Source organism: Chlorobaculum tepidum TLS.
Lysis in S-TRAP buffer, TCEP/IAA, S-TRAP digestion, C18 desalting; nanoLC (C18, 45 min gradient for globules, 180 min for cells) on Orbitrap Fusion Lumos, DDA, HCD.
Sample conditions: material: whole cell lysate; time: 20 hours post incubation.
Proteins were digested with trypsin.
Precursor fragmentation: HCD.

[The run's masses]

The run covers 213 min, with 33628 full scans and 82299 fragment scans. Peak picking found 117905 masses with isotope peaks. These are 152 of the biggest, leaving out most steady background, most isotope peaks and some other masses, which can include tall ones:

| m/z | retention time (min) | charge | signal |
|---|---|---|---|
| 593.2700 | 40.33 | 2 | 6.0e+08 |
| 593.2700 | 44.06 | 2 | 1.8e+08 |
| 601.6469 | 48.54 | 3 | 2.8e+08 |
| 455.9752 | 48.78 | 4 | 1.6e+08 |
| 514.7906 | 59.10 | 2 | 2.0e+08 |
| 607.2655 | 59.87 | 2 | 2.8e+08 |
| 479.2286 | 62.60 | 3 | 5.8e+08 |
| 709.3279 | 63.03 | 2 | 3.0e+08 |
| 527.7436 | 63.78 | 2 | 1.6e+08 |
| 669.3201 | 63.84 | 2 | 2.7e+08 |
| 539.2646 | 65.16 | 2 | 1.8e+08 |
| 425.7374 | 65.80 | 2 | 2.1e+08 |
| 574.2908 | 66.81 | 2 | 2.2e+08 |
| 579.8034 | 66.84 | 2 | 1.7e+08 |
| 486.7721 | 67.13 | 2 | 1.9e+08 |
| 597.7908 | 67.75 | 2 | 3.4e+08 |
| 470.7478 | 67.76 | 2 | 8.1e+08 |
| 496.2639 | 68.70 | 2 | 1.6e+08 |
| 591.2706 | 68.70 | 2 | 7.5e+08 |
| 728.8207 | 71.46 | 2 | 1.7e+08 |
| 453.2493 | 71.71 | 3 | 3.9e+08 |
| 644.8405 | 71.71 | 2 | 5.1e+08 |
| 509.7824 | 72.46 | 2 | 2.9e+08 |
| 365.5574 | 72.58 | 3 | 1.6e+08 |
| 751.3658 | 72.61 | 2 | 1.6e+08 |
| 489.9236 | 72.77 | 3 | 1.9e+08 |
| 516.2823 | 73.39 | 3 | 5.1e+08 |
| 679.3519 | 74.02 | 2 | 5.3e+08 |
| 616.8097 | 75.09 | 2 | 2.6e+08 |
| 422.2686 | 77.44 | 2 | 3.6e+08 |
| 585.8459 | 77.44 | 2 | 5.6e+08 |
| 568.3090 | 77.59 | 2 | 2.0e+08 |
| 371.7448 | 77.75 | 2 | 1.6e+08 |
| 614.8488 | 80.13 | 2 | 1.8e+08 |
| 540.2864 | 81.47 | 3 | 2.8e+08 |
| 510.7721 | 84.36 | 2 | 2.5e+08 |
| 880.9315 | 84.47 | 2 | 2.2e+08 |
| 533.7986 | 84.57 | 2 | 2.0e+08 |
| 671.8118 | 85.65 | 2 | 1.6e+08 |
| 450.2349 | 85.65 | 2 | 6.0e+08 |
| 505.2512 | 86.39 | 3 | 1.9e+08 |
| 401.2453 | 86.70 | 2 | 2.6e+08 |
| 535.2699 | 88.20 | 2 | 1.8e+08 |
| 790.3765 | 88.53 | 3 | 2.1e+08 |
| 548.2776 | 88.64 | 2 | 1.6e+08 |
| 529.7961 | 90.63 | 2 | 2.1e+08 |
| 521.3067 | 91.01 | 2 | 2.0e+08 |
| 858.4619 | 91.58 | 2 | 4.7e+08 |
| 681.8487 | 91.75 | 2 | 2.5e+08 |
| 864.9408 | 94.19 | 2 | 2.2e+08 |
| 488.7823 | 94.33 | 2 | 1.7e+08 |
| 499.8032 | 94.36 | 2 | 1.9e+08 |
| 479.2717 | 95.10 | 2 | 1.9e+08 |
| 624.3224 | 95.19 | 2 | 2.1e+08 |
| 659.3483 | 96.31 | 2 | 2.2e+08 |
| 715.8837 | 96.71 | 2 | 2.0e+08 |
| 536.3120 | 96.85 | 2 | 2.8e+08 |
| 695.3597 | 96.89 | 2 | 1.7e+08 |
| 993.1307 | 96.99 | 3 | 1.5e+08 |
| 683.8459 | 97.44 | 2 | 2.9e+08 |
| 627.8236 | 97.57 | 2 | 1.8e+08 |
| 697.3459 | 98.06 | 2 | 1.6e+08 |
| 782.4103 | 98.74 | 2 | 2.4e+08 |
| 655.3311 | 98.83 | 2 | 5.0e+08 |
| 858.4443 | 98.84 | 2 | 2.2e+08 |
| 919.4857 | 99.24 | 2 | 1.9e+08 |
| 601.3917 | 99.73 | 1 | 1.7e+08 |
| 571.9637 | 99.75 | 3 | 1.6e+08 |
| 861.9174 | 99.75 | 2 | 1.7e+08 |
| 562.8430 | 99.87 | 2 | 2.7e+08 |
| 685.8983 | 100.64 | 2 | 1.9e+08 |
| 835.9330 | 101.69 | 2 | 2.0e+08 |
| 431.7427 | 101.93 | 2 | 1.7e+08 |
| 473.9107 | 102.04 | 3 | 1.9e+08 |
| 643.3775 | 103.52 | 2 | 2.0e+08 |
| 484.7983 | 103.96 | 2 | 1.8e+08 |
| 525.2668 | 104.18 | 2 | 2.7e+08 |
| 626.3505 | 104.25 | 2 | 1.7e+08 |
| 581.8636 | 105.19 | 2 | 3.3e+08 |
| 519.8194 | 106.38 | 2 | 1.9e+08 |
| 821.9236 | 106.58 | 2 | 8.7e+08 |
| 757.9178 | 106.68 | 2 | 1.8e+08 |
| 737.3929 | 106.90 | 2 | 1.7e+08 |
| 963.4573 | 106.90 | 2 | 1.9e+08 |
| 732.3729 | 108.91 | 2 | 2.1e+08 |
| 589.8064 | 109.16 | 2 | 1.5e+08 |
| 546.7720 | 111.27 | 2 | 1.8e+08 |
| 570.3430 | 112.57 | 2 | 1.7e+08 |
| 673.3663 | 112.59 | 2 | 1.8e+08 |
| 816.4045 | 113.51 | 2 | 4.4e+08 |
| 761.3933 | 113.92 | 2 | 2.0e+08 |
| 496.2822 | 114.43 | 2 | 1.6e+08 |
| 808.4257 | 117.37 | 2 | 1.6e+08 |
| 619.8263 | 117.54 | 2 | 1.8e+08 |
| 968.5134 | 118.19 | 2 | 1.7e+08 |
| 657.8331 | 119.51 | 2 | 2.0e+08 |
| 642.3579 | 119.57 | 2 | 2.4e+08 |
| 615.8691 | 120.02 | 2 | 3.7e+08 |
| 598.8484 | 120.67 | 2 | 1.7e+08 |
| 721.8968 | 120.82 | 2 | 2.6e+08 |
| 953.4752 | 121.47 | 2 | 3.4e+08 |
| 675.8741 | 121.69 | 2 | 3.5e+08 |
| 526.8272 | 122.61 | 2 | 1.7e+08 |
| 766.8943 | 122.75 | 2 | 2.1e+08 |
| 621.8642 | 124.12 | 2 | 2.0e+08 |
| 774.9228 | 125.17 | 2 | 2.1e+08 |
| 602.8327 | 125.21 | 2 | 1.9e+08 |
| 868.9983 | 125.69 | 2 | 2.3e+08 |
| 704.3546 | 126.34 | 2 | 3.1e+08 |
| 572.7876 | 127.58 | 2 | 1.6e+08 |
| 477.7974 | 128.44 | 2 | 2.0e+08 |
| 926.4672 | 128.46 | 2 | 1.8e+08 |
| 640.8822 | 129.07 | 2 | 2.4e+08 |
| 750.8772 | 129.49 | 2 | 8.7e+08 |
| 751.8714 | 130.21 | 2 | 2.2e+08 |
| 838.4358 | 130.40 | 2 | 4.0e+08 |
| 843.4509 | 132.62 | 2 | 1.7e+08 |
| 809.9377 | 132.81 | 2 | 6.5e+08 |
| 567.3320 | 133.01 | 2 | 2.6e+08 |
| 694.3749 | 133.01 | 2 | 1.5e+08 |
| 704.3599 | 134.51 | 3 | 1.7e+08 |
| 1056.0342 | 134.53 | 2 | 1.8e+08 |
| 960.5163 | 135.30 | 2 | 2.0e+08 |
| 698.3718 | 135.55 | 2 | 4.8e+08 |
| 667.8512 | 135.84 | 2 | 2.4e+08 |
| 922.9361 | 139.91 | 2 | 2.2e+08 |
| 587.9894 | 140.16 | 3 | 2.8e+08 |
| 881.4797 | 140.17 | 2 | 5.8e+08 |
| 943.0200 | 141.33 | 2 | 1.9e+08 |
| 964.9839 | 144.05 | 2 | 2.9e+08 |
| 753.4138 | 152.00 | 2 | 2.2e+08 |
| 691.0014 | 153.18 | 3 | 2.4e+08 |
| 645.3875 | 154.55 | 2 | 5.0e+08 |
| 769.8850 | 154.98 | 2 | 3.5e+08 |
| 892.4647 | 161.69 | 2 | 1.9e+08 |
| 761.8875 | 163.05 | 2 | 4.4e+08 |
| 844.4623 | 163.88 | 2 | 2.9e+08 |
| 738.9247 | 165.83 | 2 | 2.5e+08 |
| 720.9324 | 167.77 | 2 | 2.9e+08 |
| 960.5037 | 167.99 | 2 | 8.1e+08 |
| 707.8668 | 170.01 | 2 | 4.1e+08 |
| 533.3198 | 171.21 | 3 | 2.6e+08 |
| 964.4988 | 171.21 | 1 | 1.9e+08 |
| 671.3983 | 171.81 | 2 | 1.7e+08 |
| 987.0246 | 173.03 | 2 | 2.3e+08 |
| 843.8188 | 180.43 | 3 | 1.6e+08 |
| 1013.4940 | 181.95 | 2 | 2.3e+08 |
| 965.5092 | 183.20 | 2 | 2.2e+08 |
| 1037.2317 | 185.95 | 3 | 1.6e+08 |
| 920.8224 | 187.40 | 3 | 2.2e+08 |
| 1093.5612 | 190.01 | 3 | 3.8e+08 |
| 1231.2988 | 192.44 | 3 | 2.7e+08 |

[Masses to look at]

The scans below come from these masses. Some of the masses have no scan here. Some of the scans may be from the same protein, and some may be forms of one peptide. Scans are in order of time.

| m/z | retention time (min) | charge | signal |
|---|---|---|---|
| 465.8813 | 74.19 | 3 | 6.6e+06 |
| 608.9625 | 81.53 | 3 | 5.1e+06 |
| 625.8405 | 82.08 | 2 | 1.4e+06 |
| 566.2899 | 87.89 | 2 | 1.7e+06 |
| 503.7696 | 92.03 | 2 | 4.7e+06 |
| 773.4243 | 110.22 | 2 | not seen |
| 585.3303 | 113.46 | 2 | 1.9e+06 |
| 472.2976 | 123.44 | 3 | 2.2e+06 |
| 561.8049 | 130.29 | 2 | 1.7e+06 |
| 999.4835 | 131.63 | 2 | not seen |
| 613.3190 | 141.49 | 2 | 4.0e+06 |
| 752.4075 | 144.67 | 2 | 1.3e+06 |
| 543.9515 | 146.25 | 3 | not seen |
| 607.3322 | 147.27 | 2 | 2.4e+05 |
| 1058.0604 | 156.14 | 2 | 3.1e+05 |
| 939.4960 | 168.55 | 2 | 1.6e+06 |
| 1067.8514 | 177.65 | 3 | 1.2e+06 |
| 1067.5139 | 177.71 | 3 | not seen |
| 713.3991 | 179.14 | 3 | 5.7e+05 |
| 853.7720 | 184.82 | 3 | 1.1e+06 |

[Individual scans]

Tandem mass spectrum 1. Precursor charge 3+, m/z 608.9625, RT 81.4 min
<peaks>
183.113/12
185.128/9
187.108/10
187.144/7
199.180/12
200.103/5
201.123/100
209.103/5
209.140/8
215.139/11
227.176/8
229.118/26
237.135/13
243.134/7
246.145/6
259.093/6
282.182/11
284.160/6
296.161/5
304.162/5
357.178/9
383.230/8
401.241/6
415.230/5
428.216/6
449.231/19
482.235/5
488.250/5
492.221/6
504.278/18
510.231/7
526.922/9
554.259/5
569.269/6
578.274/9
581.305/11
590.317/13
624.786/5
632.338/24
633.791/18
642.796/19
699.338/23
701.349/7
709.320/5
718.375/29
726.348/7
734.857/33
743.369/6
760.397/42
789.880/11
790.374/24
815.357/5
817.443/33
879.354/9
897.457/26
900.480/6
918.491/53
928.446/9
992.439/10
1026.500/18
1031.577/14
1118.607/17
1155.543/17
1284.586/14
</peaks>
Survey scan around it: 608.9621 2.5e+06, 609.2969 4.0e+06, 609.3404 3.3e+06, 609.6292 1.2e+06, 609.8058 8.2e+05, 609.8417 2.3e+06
Candidates:
#1 DLQALEEEHQQSIER - 99%
Annotation: y2+ = 304.162; y4+ = 504.278; y5+ = 632.338; y6+ = 760.397; y7+ = 897.457; y7++ = 449.231; y8+ = 1026.500; y9+ = 1155.543; y9++ = 578.274; y10+ = 1284.586; y10++ = 642.796; y11++ = 699.338; y12++ = 734.857; b2+ = 229.118; b3+ = 357.178; b4+ = 428.216; y6-NH3+ = 743.369; y9-H2O++ = 569.269; y10-H2O++ = 633.791; y12-NH3++ = 726.348; y13-H2O++ = 789.880; y13-NH3++ = 790.374; a2+ = 201.123; AL internal = 185.128; QA internal = 200.103; LE-CO internal = 215.139; LE internal = 243.134; EE internal = 259.093
Probably co-isolated: VSLTVQDNTIK, charge 2, m/z 609.34; its peaks: b2+ = 187.108; b4+ = 401.241; y5+ = 590.317; y6+ = 718.375; y7+ = 817.443; y8+ = 918.491; y9+ = 1031.577; y10+ = 1118.607

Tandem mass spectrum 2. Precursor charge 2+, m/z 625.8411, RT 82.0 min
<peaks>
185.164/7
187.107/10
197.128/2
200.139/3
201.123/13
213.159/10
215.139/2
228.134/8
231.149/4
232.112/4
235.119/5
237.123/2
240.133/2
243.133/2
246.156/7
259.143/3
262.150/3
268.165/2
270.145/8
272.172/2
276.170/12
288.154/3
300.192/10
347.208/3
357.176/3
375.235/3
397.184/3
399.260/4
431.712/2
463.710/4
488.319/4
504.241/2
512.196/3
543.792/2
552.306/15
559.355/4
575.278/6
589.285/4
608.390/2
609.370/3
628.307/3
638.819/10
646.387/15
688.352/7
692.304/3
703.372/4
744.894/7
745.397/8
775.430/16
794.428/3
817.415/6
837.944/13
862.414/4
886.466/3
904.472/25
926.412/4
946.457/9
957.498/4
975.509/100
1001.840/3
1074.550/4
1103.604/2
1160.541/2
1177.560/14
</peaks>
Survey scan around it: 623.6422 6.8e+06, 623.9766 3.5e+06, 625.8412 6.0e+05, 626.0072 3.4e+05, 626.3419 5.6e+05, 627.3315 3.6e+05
Candidates:
#1 FKAEESALLSR - 99%
Annotation: y2+ = 262.150; y3+ = 375.235; y4+ = 488.319; y5+ = 559.355; y6+ = 646.387; y7+ = 775.430; y8+ = 904.472; y9+ = 975.509; y10+ = 1103.604; y10++ = 552.306; b2+ = 276.170; b3+ = 347.208; y8-H2O+ = 886.466; y9-H2O+ = 957.498; y10-NH3++ = 543.792; b2-NH3+ = 259.143; KA internal = 200.139; LS internal = 201.123

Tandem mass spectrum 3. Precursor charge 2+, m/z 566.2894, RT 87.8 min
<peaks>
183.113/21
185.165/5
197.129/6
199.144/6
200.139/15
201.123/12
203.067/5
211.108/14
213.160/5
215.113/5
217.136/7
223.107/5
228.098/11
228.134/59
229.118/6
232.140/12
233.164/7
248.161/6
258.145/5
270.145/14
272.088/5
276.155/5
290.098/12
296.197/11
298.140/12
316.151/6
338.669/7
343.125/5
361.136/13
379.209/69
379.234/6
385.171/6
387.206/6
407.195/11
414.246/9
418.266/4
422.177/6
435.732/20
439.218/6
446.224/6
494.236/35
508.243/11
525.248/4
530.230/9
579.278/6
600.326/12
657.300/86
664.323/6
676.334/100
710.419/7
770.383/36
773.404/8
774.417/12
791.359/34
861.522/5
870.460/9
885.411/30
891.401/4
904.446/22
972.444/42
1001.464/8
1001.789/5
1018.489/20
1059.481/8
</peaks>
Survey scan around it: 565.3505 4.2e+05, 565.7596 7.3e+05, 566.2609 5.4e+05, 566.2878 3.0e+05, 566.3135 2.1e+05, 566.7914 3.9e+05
Candidates:
#1 INIDPATMEK - 99%
Annotation: y2+ = 276.155; y3+ = 407.195; y4+ = 508.243; y5+ = 579.278; y6+ = 676.334; y6++ = 338.669; y7+ = 791.359; y8+ = 904.446; y9+ = 1018.489; b2+ = 228.134; y2-H2O+ = 258.145; y9-NH3+ = 1001.464; b2-NH3+ = 211.108; b4-NH3+ = 439.218; a2+ = 200.139; PAT internal = 270.145; DPAT internal = 385.171; PATME internal = 530.230
Probably co-isolated: ASSDLYDFGR, charge 2, m/z 565.76; its peaks: y2+ = 232.140; b4+ = 361.136; y3+ = 379.209; y4+ = 494.236; y5+ = 657.300; y6+ = 770.383; y7+ = 885.411; y8+ = 972.444

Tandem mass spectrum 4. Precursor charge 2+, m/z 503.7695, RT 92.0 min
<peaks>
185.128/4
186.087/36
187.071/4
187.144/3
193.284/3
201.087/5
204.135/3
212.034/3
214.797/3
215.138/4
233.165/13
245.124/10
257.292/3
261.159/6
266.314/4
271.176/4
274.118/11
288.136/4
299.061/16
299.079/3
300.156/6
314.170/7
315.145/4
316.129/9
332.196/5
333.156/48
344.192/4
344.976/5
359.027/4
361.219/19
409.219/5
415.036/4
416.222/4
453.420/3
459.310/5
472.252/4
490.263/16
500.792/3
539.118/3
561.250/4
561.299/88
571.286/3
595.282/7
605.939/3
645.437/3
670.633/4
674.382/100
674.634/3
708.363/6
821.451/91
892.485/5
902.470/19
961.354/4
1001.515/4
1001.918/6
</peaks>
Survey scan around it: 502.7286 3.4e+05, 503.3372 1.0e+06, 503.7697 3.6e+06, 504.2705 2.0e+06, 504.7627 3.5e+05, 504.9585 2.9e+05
Candidates:
#1 NAFLAEVSR - 99%
Annotation: y3+ = 361.219; y4+ = 490.263; y5+ = 561.299; y6+ = 674.382; y7+ = 821.451; y8+ = 892.485; b2+ = 186.087; b3+ = 333.156; y2-NH3+ = 245.124; y3-NH3+ = 344.192; y4-H2O+ = 472.252; b3-H2O+ = 315.145; b3-NH3+ = 316.129; LA internal = 185.128; AE internal = 201.087; FL-CO internal = 233.165; FL internal = 261.159; LAE internal = 314.170; AFL internal = 332.196
Probably co-isolated: EGLLADYAR, charge 2, m/z 504.26; its peaks: b2+ = 187.071; b3+ = 300.156; y3+ = 409.219; y5+ = 595.282; y6+ = 708.363

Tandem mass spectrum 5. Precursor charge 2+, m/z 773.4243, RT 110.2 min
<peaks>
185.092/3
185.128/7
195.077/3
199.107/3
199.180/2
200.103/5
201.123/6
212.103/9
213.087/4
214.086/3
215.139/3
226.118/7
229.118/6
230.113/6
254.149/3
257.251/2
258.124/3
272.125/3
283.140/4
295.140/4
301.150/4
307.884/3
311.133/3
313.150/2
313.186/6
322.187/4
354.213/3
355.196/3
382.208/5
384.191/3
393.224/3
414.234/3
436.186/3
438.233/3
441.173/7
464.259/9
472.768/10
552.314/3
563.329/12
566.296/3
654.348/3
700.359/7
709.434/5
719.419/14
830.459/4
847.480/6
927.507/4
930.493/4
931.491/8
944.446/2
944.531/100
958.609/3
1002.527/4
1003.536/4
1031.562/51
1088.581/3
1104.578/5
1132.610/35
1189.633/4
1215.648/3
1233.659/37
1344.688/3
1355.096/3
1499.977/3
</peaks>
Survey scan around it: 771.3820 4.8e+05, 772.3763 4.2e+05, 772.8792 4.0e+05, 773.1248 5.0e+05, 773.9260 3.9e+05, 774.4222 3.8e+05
Candidates:
#1 LAQTTSPQGVVAAFR - 99%
Annotation: y2+ = 322.187; y3+ = 393.224; y4+ = 464.259; y5+ = 563.329; y7+ = 719.419; y8+ = 847.480; y9+ = 944.531; y9++ = 472.768; y10+ = 1031.562; y11+ = 1132.610; y12+ = 1233.659; b2+ = 185.128; b3+ = 313.186; b4+ = 414.234; y9-NH3+ = 927.507; y12-H2O+ = 1215.648; y13-NH3+ = 1344.688; SP internal = 185.092; AQ internal = 200.103; QT-H2O internal = 212.103; PQ internal = 226.118; QT internal = 230.113; PQG internal = 283.140; SPQ-H2O internal = 295.140; AQT internal = 301.150; SPQ internal = 313.150; PQGV internal = 382.208; PQGVVA internal = 552.314

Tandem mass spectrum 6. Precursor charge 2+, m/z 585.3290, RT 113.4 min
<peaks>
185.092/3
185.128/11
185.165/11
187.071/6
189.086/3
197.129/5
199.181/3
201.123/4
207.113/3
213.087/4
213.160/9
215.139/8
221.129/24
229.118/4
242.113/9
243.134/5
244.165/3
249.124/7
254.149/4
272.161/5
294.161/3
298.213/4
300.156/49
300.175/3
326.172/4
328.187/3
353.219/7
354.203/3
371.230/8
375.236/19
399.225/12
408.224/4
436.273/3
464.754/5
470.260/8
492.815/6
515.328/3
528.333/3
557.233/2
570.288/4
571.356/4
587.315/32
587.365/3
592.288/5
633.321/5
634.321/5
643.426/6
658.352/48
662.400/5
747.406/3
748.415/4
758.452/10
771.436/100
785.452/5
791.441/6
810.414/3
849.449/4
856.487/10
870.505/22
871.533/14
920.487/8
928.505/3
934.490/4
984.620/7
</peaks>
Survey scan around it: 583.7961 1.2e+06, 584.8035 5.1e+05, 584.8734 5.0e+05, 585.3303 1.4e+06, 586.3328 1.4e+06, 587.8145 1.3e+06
Candidates:
#1 ADLVIAPDLSR - 99%
Annotation: y3+ = 375.236; y5+ = 587.315; y5++ = 294.161; y6+ = 658.352; y7+ = 771.436; y8+ = 870.505; b2+ = 187.071; b3+ = 300.156; b4+ = 399.225; y5-NH3+ = 570.288; a3+ = 272.161; a4+ = 371.230; PD-CO internal = 185.092; IA internal = 185.128; LV-CO internal = 185.165; LS internal = 201.123; PD internal = 213.087; LV internal = 213.160; DL internal = 229.118; PDL internal = 326.172; DLV internal = 328.187

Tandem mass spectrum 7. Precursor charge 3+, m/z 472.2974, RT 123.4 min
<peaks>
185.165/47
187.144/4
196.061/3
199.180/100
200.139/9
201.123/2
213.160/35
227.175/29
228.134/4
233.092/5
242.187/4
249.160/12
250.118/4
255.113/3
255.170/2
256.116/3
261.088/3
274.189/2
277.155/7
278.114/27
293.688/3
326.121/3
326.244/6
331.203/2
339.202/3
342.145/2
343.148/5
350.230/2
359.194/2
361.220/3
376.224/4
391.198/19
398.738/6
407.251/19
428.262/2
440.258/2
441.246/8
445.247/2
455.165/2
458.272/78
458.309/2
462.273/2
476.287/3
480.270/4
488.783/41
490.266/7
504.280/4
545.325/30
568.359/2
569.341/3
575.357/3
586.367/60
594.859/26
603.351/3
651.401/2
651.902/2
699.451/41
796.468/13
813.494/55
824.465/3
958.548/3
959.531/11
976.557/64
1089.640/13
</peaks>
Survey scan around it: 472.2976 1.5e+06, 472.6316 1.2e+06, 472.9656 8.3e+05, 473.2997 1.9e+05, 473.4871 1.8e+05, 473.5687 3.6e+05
Candidates:
#1 LIVLYNIKPSVR - 99%
Annotation: y2+ = 274.189; y3+ = 361.220; y4+ = 458.272; y5+ = 586.367; y5++ = 293.688; y6+ = 699.451; y6++ = 350.230; y7+ = 813.494; y7++ = 407.251; y8+ = 976.557; y8++ = 488.783; y9+ = 1089.640; y9++ = 545.325; y10++ = 594.859; y11++ = 651.401; b2+ = 227.175; b3+ = 326.244; y4-H2O+ = 440.258; y4-NH3+ = 441.246; y5-H2O+ = 568.359; y5-NH3+ = 569.341; y7-NH3+ = 796.468; y7-NH3++ = 398.738; y8-H2O+ = 958.548; y8-NH3+ = 959.531; y8-NH3++ = 480.270; a2+ = 199.180; IV-CO internal = 185.165; NI-CO internal = 200.139; IV internal = 213.160; NI internal = 228.134; IK internal = 242.187; LY-CO internal = 249.160; YN-CO internal = 250.118; LY internal = 277.155; YN internal = 278.114; VLY internal = 376.224; LYN internal = 391.198; VLYN internal = 490.266; LYNI internal = 504.280; y11++ isotope = 651.902

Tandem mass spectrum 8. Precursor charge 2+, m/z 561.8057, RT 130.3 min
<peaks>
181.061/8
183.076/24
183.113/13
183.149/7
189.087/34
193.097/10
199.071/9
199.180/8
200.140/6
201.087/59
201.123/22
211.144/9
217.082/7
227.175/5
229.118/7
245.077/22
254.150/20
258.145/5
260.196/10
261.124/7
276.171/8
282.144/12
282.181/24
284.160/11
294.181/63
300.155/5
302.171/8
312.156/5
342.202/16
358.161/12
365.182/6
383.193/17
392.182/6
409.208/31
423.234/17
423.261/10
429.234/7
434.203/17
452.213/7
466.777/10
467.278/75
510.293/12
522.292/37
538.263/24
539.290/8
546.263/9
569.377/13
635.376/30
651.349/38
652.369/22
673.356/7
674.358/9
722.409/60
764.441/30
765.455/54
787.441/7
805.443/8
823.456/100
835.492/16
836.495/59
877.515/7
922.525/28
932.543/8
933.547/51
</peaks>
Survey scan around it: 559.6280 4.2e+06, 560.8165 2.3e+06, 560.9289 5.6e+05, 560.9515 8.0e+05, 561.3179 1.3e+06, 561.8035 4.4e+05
Candidates:
#1 EAVTSILDFK - 99%
Annotation: y2+ = 294.181; y3+ = 409.208; y4+ = 522.292; y5+ = 635.376; y6+ = 722.409; y7+ = 823.456; y8+ = 922.525; b2+ = 201.087; b3+ = 300.155; y2-H2O+ = 276.171; y3-NH3+ = 392.182; y7-H2O+ = 805.443; b2-H2O+ = 183.076; b3-H2O+ = 282.144; b4-H2O+ = 383.193; TSI-H2O internal = 284.160; TSI internal = 302.171; ILD internal = 342.202; SILD internal = 429.234

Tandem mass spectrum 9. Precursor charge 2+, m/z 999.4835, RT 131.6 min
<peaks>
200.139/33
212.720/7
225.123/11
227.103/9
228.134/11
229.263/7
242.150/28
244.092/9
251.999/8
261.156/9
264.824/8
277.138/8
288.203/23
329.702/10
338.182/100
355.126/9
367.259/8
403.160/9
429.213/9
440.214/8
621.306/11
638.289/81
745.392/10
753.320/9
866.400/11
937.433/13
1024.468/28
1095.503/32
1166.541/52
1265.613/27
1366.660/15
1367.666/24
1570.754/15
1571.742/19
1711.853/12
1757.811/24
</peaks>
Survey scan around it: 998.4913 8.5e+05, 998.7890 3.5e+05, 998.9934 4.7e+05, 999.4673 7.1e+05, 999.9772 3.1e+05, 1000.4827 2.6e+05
Candidates:
#1 LQADGFTVAASALDGQDYR - 99%
Annotation: y2+ = 338.182; y5+ = 638.289; y6+ = 753.320; y7+ = 866.400; y8+ = 937.433; y9+ = 1024.468; y10+ = 1095.503; y11+ = 1166.541; y12+ = 1265.613; y13+ = 1366.660; y15+ = 1570.754; b2+ = 242.150; b2-NH3+ = 225.123; QD internal = 244.092; y13+ isotope = 1367.666

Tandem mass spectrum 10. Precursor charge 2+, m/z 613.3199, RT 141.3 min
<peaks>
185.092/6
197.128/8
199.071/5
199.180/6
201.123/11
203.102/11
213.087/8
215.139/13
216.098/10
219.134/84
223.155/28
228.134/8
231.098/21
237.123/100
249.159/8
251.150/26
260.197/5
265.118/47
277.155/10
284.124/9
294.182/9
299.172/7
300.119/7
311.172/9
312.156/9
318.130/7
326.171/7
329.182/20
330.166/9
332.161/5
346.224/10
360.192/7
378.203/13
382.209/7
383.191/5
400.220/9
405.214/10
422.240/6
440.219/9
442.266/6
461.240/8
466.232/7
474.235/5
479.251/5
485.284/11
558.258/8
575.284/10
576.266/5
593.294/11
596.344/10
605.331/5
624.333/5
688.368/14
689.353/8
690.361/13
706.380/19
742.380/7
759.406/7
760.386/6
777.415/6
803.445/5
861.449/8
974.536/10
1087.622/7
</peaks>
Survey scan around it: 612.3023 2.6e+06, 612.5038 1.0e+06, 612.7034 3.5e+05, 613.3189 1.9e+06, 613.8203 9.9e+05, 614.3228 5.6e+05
Candidates:
#1 TYLTNLATESL - 99%
Annotation: y2+ = 219.134; b2+ = 265.118; b3+ = 378.203; b4+ = 479.251; b5+ = 593.294; b6+ = 706.380; b7+ = 777.415; y2-H2O+ = 201.123; y3-H2O+ = 330.166; b3-H2O+ = 360.192; b4-H2O+ = 461.240; b5-H2O+ = 575.284; b5-NH3+ = 576.266; b6-H2O+ = 688.368; b6-NH3+ = 689.353; b7-H2O+ = 759.406; b7-NH3+ = 760.386; a2+ = 237.123; LT-H2O internal = 197.128; TE-CO internal = 203.102; TE-H2O internal = 213.087; LT internal = 215.139; TN internal = 216.098; NL internal = 228.134; TE internal = 231.098; YL-CO internal = 249.159; YL internal = 277.155; NLA internal = 299.172; TES-H2O internal = 300.119; LTN-H2O internal = 311.172; TES internal = 318.130; LTN internal = 329.182; TNLA internal = 400.220; LTNL internal = 442.266

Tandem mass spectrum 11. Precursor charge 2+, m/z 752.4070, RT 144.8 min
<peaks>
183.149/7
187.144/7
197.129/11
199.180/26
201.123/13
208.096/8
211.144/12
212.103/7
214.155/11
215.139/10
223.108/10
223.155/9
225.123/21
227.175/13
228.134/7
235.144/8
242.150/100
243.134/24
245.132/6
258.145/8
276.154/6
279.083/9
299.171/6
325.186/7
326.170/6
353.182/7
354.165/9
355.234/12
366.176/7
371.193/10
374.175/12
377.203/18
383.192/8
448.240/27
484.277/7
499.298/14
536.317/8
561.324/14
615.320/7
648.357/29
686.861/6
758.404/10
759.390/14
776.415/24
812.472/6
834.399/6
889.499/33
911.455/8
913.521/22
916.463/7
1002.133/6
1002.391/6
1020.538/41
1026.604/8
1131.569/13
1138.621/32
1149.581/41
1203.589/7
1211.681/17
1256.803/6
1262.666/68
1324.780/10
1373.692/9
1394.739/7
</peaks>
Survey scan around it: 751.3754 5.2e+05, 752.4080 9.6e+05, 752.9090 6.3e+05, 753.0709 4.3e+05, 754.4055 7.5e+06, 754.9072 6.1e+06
Candidates:
#1 LQLEMLQSLATEK - 99%
Annotation: y2+ = 276.154; y3+ = 377.203; y4+ = 448.240; y5+ = 561.324; y6+ = 648.357; y7+ = 776.415; y8+ = 889.499; y9+ = 1020.538; y10+ = 1149.581; y11+ = 1262.666; b2+ = 242.150; b3+ = 355.234; b4+ = 484.277; b5+ = 615.320; y2-H2O+ = 258.145; y7-H2O+ = 758.404; y7-NH3+ = 759.390; y10-H2O+ = 1131.569; y12-NH3+ = 1373.692; y12-H2O++ = 686.861; b2-NH3+ = 225.123; a2+ = 214.155; SL internal = 201.123; LE-CO internal = 215.139; LE internal = 243.134; ML internal = 245.132; QLE-H2O internal = 353.182; QLE internal = 371.193; LEM internal = 374.175
Probably co-isolated: LLETAM[Oxidation]QELGQITGQKPQVR, charge 3, m/z 752.74; its peaks: b2+ = 227.175; y4+ = 499.298; y7+ = 812.472; y8+ = 913.521; y9+ = 1026.604; y11+ = 1211.681

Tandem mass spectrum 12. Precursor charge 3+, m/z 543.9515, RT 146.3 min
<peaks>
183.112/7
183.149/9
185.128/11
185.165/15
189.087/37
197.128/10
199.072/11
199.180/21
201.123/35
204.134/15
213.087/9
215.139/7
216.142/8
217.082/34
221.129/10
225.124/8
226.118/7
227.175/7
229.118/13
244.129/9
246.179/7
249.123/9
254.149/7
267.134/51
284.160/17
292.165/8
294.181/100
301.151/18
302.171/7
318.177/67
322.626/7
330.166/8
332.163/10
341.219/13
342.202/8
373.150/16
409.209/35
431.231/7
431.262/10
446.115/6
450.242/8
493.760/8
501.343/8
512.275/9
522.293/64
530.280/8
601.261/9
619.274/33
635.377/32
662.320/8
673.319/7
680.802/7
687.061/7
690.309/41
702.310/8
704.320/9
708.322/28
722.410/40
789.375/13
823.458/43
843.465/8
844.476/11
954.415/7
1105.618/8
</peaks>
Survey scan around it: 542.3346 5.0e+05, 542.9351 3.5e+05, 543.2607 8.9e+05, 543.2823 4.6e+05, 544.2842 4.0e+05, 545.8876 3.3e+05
Compared with scan 8, this peptide measures about 507.24 Da heavier. Shared peaks include that scan's y2+, y3+, y4+, y5+, y6+ and y7+. Shifted by that mass: that scan's b2+ to 708.322 (b6+ here).
Candidates:
#1 ESYKEAVTSILDFK - 99%
Annotation: y2+ = 294.181; y3+ = 409.209; y4+ = 522.293; y5+ = 635.377; y6+ = 722.410; y7+ = 823.458; b2+ = 217.082; b6+ = 708.322; b2-H2O+ = 199.072; b5-H2O+ = 619.274; b6-H2O+ = 690.309; b7-H2O+ = 789.375; a2+ = 189.087; VT-H2O internal = 183.112; IL-CO internal = 199.180; VT internal = 201.123; IL internal = 227.175; LD internal = 229.118; TSI-H2O internal = 284.160; YK internal = 292.165; TSI internal = 302.171; ILD internal = 342.202

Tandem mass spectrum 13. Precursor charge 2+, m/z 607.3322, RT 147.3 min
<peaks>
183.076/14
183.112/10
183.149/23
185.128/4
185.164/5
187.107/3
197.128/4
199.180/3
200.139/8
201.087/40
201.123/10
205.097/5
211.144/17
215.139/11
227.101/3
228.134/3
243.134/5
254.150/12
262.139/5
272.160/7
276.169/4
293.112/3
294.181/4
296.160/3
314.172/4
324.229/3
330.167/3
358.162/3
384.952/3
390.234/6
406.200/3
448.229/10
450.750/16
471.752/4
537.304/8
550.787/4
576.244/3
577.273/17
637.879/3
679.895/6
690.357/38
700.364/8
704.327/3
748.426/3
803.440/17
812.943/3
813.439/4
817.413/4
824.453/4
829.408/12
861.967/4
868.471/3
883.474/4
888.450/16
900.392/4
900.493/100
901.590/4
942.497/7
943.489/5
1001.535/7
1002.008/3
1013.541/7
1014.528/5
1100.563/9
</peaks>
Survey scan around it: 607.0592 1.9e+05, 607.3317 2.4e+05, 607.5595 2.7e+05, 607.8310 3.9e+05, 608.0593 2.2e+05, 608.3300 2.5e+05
Candidates:
#1 EALPLLESWR - 99%
Annotation: y3+ = 448.229; y4+ = 577.273; y5+ = 690.357; y6+ = 803.440; y7+ = 900.493; y7++ = 450.750; b2+ = 201.087; b3+ = 314.172; y7-NH3+ = 883.474; b2-H2O+ = 183.076; b3-H2O+ = 296.160; b7-H2O+ = 748.426; LP-CO internal = 183.149; AL internal = 185.128; LP internal = 211.144; LE-CO internal = 215.139; LE internal = 243.134; LPL internal = 324.229; LES internal = 330.167

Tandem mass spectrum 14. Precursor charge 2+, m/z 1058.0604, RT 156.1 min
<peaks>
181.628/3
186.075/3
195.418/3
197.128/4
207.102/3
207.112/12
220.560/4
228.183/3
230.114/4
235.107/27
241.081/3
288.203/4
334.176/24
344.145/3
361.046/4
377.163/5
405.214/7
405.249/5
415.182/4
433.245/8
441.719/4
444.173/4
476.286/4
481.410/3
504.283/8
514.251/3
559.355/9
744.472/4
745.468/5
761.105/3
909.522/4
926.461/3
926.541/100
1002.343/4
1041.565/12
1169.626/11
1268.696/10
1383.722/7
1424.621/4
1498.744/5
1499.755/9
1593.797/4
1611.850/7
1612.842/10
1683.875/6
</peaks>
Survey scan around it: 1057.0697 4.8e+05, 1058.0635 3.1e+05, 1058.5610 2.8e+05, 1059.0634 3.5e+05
Candidates:
#1 SFVVALDDVQDPGNVGTIIR - 99%
Annotation: y2+ = 288.203; y5+ = 559.355; y9+ = 926.541; y10+ = 1041.565; y11+ = 1169.626; y12+ = 1268.696; y13+ = 1383.722; y14+ = 1498.744; b2+ = 235.107; b3+ = 334.176; b4+ = 433.245; b5+ = 504.283; y9-NH3+ = 909.522; a2+ = 207.112; a4+ = 405.249; a5+ = 476.286; LDD internal = 344.145; ALDD internal = 415.182; y14+ isotope = 1499.755

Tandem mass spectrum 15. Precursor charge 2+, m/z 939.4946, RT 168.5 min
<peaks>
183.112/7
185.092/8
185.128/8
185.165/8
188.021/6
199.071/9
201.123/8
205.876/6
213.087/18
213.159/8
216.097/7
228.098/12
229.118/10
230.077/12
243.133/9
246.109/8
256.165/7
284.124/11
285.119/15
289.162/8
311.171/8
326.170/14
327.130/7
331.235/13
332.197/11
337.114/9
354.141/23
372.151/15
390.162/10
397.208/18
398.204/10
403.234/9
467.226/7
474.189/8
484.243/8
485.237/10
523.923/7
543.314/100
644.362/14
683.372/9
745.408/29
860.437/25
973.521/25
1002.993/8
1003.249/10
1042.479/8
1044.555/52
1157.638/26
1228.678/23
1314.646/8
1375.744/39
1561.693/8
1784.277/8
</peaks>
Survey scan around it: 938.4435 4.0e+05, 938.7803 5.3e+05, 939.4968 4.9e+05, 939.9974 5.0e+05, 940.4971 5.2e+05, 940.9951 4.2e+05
Candidates:
#1 SSAGSIFALAIDTTPDLAK - 99%
Annotation: y3+ = 331.235; y5+ = 543.314; y6+ = 644.362; y7+ = 745.408; y8+ = 860.437; y9+ = 973.521; y10+ = 1044.555; y11+ = 1157.638; y12+ = 1228.678; y13+ = 1375.744; b3+ = 246.109; b5+ = 390.162; y2-NH3+ = 201.123; b3-H2O+ = 228.098; b4-H2O+ = 285.119; b5-H2O+ = 372.151; b6-H2O+ = 485.237; PD-CO internal = 185.092; AL internal = 185.128; PD internal = 213.087; SAG internal = 216.097; ID internal = 229.118; ALA internal = 256.165; PDL internal = 326.170; IFA internal = 332.197; PDLA internal = 397.208; FALA internal = 403.234

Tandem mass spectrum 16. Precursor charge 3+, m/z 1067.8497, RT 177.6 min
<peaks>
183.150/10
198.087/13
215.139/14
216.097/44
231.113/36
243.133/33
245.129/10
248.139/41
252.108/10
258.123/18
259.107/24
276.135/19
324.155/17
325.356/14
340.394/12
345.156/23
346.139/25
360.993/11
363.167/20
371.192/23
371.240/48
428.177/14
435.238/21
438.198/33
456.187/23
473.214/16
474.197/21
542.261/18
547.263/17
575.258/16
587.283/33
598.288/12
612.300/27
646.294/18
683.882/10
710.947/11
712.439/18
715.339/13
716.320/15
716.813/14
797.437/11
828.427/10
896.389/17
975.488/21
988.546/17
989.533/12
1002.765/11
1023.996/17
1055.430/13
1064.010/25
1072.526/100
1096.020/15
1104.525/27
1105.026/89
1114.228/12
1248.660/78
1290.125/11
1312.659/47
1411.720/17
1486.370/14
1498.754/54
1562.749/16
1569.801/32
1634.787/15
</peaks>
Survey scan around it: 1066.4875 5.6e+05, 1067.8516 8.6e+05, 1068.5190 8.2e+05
Candidates:
#1 QFSQLEIFPPENHASYPYFEILDIM[Oxidation]R via the M+1 peak - 45%
#2 QFSQLEIFPPEN[Deamidated]HASYPYFEILDIM[Oxidation]R - 15%
Annotation for the first candidate: y3+ = 435.238; y10+ = 1312.659; y12+ = 1562.749; y18++ = 1104.525; b2+ = 276.135; b3+ = 363.167; y3-CH4SO+ = 371.240; y6-CH4SO+ = 712.439; y8-CH4SO+ = 988.546; y10-CH4SO+ = 1248.660; y11-CH4SO+ = 1411.720; y12-CH4SO+ = 1498.754; y13-CH4SO+ = 1569.801; y18-CH4SO++ = 1072.526; y18-NH3++ = 1096.020; y21-H2O++ = 1290.125; b2-H2O+ = 258.123; b2-NH3+ = 259.107; b3-H2O+ = 345.156; b3-NH3+ = 346.139; b4-H2O+ = 473.214; b4-NH3+ = 474.197; b5-NH3+ = 587.283; b6-H2O+ = 715.339; b6-NH3+ = 716.320; b7-H2O+ = 828.427; b8-H2O+ = 975.488; a2+ = 248.139; PPE internal = 324.155; QLE internal = 371.192; PPEN internal = 438.198; PPENH internal = 575.258; PPENHA internal = 646.294; y18++ isotope = 1105.026

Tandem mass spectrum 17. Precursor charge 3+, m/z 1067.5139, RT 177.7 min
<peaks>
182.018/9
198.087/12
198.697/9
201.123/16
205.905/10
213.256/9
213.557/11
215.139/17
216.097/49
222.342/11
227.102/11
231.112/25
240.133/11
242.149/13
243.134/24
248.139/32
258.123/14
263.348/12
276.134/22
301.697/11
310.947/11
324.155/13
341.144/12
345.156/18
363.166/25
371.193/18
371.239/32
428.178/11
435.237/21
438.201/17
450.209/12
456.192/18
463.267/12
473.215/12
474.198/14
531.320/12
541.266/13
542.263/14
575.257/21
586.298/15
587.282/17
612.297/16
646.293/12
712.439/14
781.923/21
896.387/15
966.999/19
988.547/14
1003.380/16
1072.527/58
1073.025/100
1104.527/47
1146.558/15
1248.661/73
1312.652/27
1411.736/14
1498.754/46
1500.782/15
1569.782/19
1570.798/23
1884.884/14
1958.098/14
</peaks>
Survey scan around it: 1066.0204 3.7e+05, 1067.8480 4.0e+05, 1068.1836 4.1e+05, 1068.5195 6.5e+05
Candidates:
#1 QFSQLEIFPPENHASYPYFEILDIM[Oxidation]R - 60%
Annotation: y3+ = 435.237; y10+ = 1312.652; y15+ = 1884.884; y18++ = 1104.527; b2+ = 276.134; b3+ = 363.166; y3-CH4SO+ = 371.239; y6-CH4SO+ = 712.439; y8-CH4SO+ = 988.547; y10-CH4SO+ = 1248.661; y12-CH4SO+ = 1498.754; y18-CH4SO++ = 1072.527; b2-H2O+ = 258.123; b3-H2O+ = 345.156; b4-H2O+ = 473.215; b4-NH3+ = 474.198; b5-H2O+ = 586.298; b5-NH3+ = 587.282; a2+ = 248.139; PPE internal = 324.155; PEN internal = 341.144; QLE internal = 371.193; PPEN internal = 438.201; PPENH internal = 575.257; PPENHA internal = 646.293; y18-CH4SO++ isotope = 1073.025

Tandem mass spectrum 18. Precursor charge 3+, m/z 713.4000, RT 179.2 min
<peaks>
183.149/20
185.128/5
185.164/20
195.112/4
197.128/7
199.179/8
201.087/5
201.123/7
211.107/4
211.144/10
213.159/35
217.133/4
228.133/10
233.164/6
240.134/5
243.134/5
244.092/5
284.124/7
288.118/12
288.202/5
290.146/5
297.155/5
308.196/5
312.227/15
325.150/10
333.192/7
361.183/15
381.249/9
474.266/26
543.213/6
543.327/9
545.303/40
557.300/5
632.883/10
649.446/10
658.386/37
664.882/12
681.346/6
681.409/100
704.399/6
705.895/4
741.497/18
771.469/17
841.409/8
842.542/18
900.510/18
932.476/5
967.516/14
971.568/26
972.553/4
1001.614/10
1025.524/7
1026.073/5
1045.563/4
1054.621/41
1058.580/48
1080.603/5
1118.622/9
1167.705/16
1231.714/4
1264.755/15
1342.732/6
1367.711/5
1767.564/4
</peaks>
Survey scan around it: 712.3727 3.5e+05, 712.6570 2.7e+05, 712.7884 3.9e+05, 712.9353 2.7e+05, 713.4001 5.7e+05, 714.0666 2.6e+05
Candidates:
#1 VLVIGNEANGISAEILALADR - 99%
Annotation: y2+ = 290.146; y3+ = 361.183; y4+ = 474.266; y5+ = 545.303; y6+ = 658.386; y7+ = 771.469; y8+ = 900.510; y10+ = 1058.580; y13+ = 1342.732; b2+ = 213.159; b3+ = 312.227; b10+ = 967.516; b11+ = 1080.603; b14+ = 1367.711; a2+ = 185.164; SAE internal = 288.118

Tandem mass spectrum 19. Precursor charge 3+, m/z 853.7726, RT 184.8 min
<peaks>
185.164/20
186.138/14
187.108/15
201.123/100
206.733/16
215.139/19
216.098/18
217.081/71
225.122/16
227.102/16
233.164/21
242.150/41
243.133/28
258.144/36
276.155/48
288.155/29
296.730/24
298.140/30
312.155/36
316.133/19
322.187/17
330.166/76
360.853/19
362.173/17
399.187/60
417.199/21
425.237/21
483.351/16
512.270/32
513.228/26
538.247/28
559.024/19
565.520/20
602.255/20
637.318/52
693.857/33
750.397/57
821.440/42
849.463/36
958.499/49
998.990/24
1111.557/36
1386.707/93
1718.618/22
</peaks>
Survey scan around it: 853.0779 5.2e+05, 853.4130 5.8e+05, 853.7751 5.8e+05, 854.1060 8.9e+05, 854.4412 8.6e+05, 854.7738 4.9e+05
Candidates:
#1 TVSELLQSLSDPSMLHALVFDEK - 90%
Annotation: y2+ = 276.155; y4+ = 538.247; y5+ = 637.318; y6+ = 750.397; y7+ = 821.440; y8+ = 958.499; y12+ = 1386.707; y12++ = 693.857; b2+ = 201.123; b3+ = 288.155; b4+ = 417.199; y2-H2O+ = 258.144; b4-H2O+ = 399.187; b5-H2O+ = 512.270; VS internal = 187.108; EL-CO internal = 215.139; QS internal = 216.098; SE internal = 217.081; EL-H2O internal = 225.122; LQ internal = 242.150; EL internal = 243.133; SEL-H2O internal = 312.155; PSM internal = 316.133; LHA internal = 322.187; SEL internal = 330.166; VFD internal = 362.173

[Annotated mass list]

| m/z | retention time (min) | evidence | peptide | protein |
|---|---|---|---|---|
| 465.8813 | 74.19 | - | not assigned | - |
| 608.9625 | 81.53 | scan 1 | DLQALEEEHQQSIER | Transcriptional regulator (Q8KC57) |
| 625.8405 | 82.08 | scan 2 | FKAEESALLSR | Transcriptional regulator (Q8KC57) |
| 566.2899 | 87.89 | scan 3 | INIDPATMEK | Transcriptional regulator (Q8KC57) |
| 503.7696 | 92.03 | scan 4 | NAFLAEVSR | Transcriptional regulator (Q8KC57) |
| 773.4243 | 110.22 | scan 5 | LAQTTSPQGVVAAFR | SpoU rRNA methylase family protein (Q8KBA1) |
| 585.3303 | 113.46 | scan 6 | ADLVIAPDLSR | PNPLA domain-containing protein (Q8KBA4) |
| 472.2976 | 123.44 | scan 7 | LIVLYNIKPSVR | Transcriptional regulator (Q8KC57) |
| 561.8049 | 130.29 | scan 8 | EAVTSILDFK | Transcriptional regulator (Q8KC57) |
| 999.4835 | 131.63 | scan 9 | LQADGFTVAASALDGQDYR | SpoU rRNA methylase family protein (Q8KBA1) |
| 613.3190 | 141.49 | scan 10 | TYLTNLATESL | Transcriptional regulator (Q8KC57) |
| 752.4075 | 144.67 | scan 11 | LQLEMLQSLATEK | Transcriptional regulator (Q8KC57) |
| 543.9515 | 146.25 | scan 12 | ESYKEAVTSILDFK | Transcriptional regulator (Q8KC57) |
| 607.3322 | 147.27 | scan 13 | EALPLLESWR | PNPLA domain-containing protein (Q8KBA4) |
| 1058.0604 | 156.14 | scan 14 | SFVVALDDVQDPGNVGTIIR | SpoU rRNA methylase family protein (Q8KBA1) |
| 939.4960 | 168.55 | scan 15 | SSAGSIFALAIDTTPDLAK | SpoU rRNA methylase family protein (Q8KBA1) |
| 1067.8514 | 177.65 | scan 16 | QFSQLEIFPPENHASYPYFEILDIM[Oxidation]R via the M+1 peak (only a guess) | Transcriptional regulator (Q8KC57), if the peptide is right |
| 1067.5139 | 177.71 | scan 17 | QFSQLEIFPPENHASYPYFEILDIM[Oxidation]R (uncertain) | Transcriptional regulator (Q8KC57), if the peptide is right |
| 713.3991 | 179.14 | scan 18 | VLVIGNEANGISAEILALADR | SpoU rRNA methylase family protein (Q8KBA1) |
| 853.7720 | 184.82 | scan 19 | TVSELLQSLSDPSMLHALVFDEK | SpoU rRNA methylase family protein (Q8KBA1) |

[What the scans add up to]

- Scans 1, 2, 3, 4, 7, 8, 10, 11 and 12: 9 peptides of Transcriptional regulator (CT1569, Q8KC57). These scans cover residues 105-129, 136-149, 168-176, 209-223, 253-263, 295-304 and 396-406 of its 406 residues. Scans 16 and 17 may belong here too.
- Scans 5, 9, 14, 15, 18 and 19: 6 peptides of SpoU rRNA methylase family protein (CT1888, Q8KBA1). These scans cover residues 39-61, 87-101, 115-134, 161-179, 184-202 and 212-232 of its 263 residues.
- Scans 6 and 13: 2 peptides of PNPLA domain-containing protein (CT1885, Q8KBA4). These scans cover residues 218-228 and 247-256 of its 260 residues.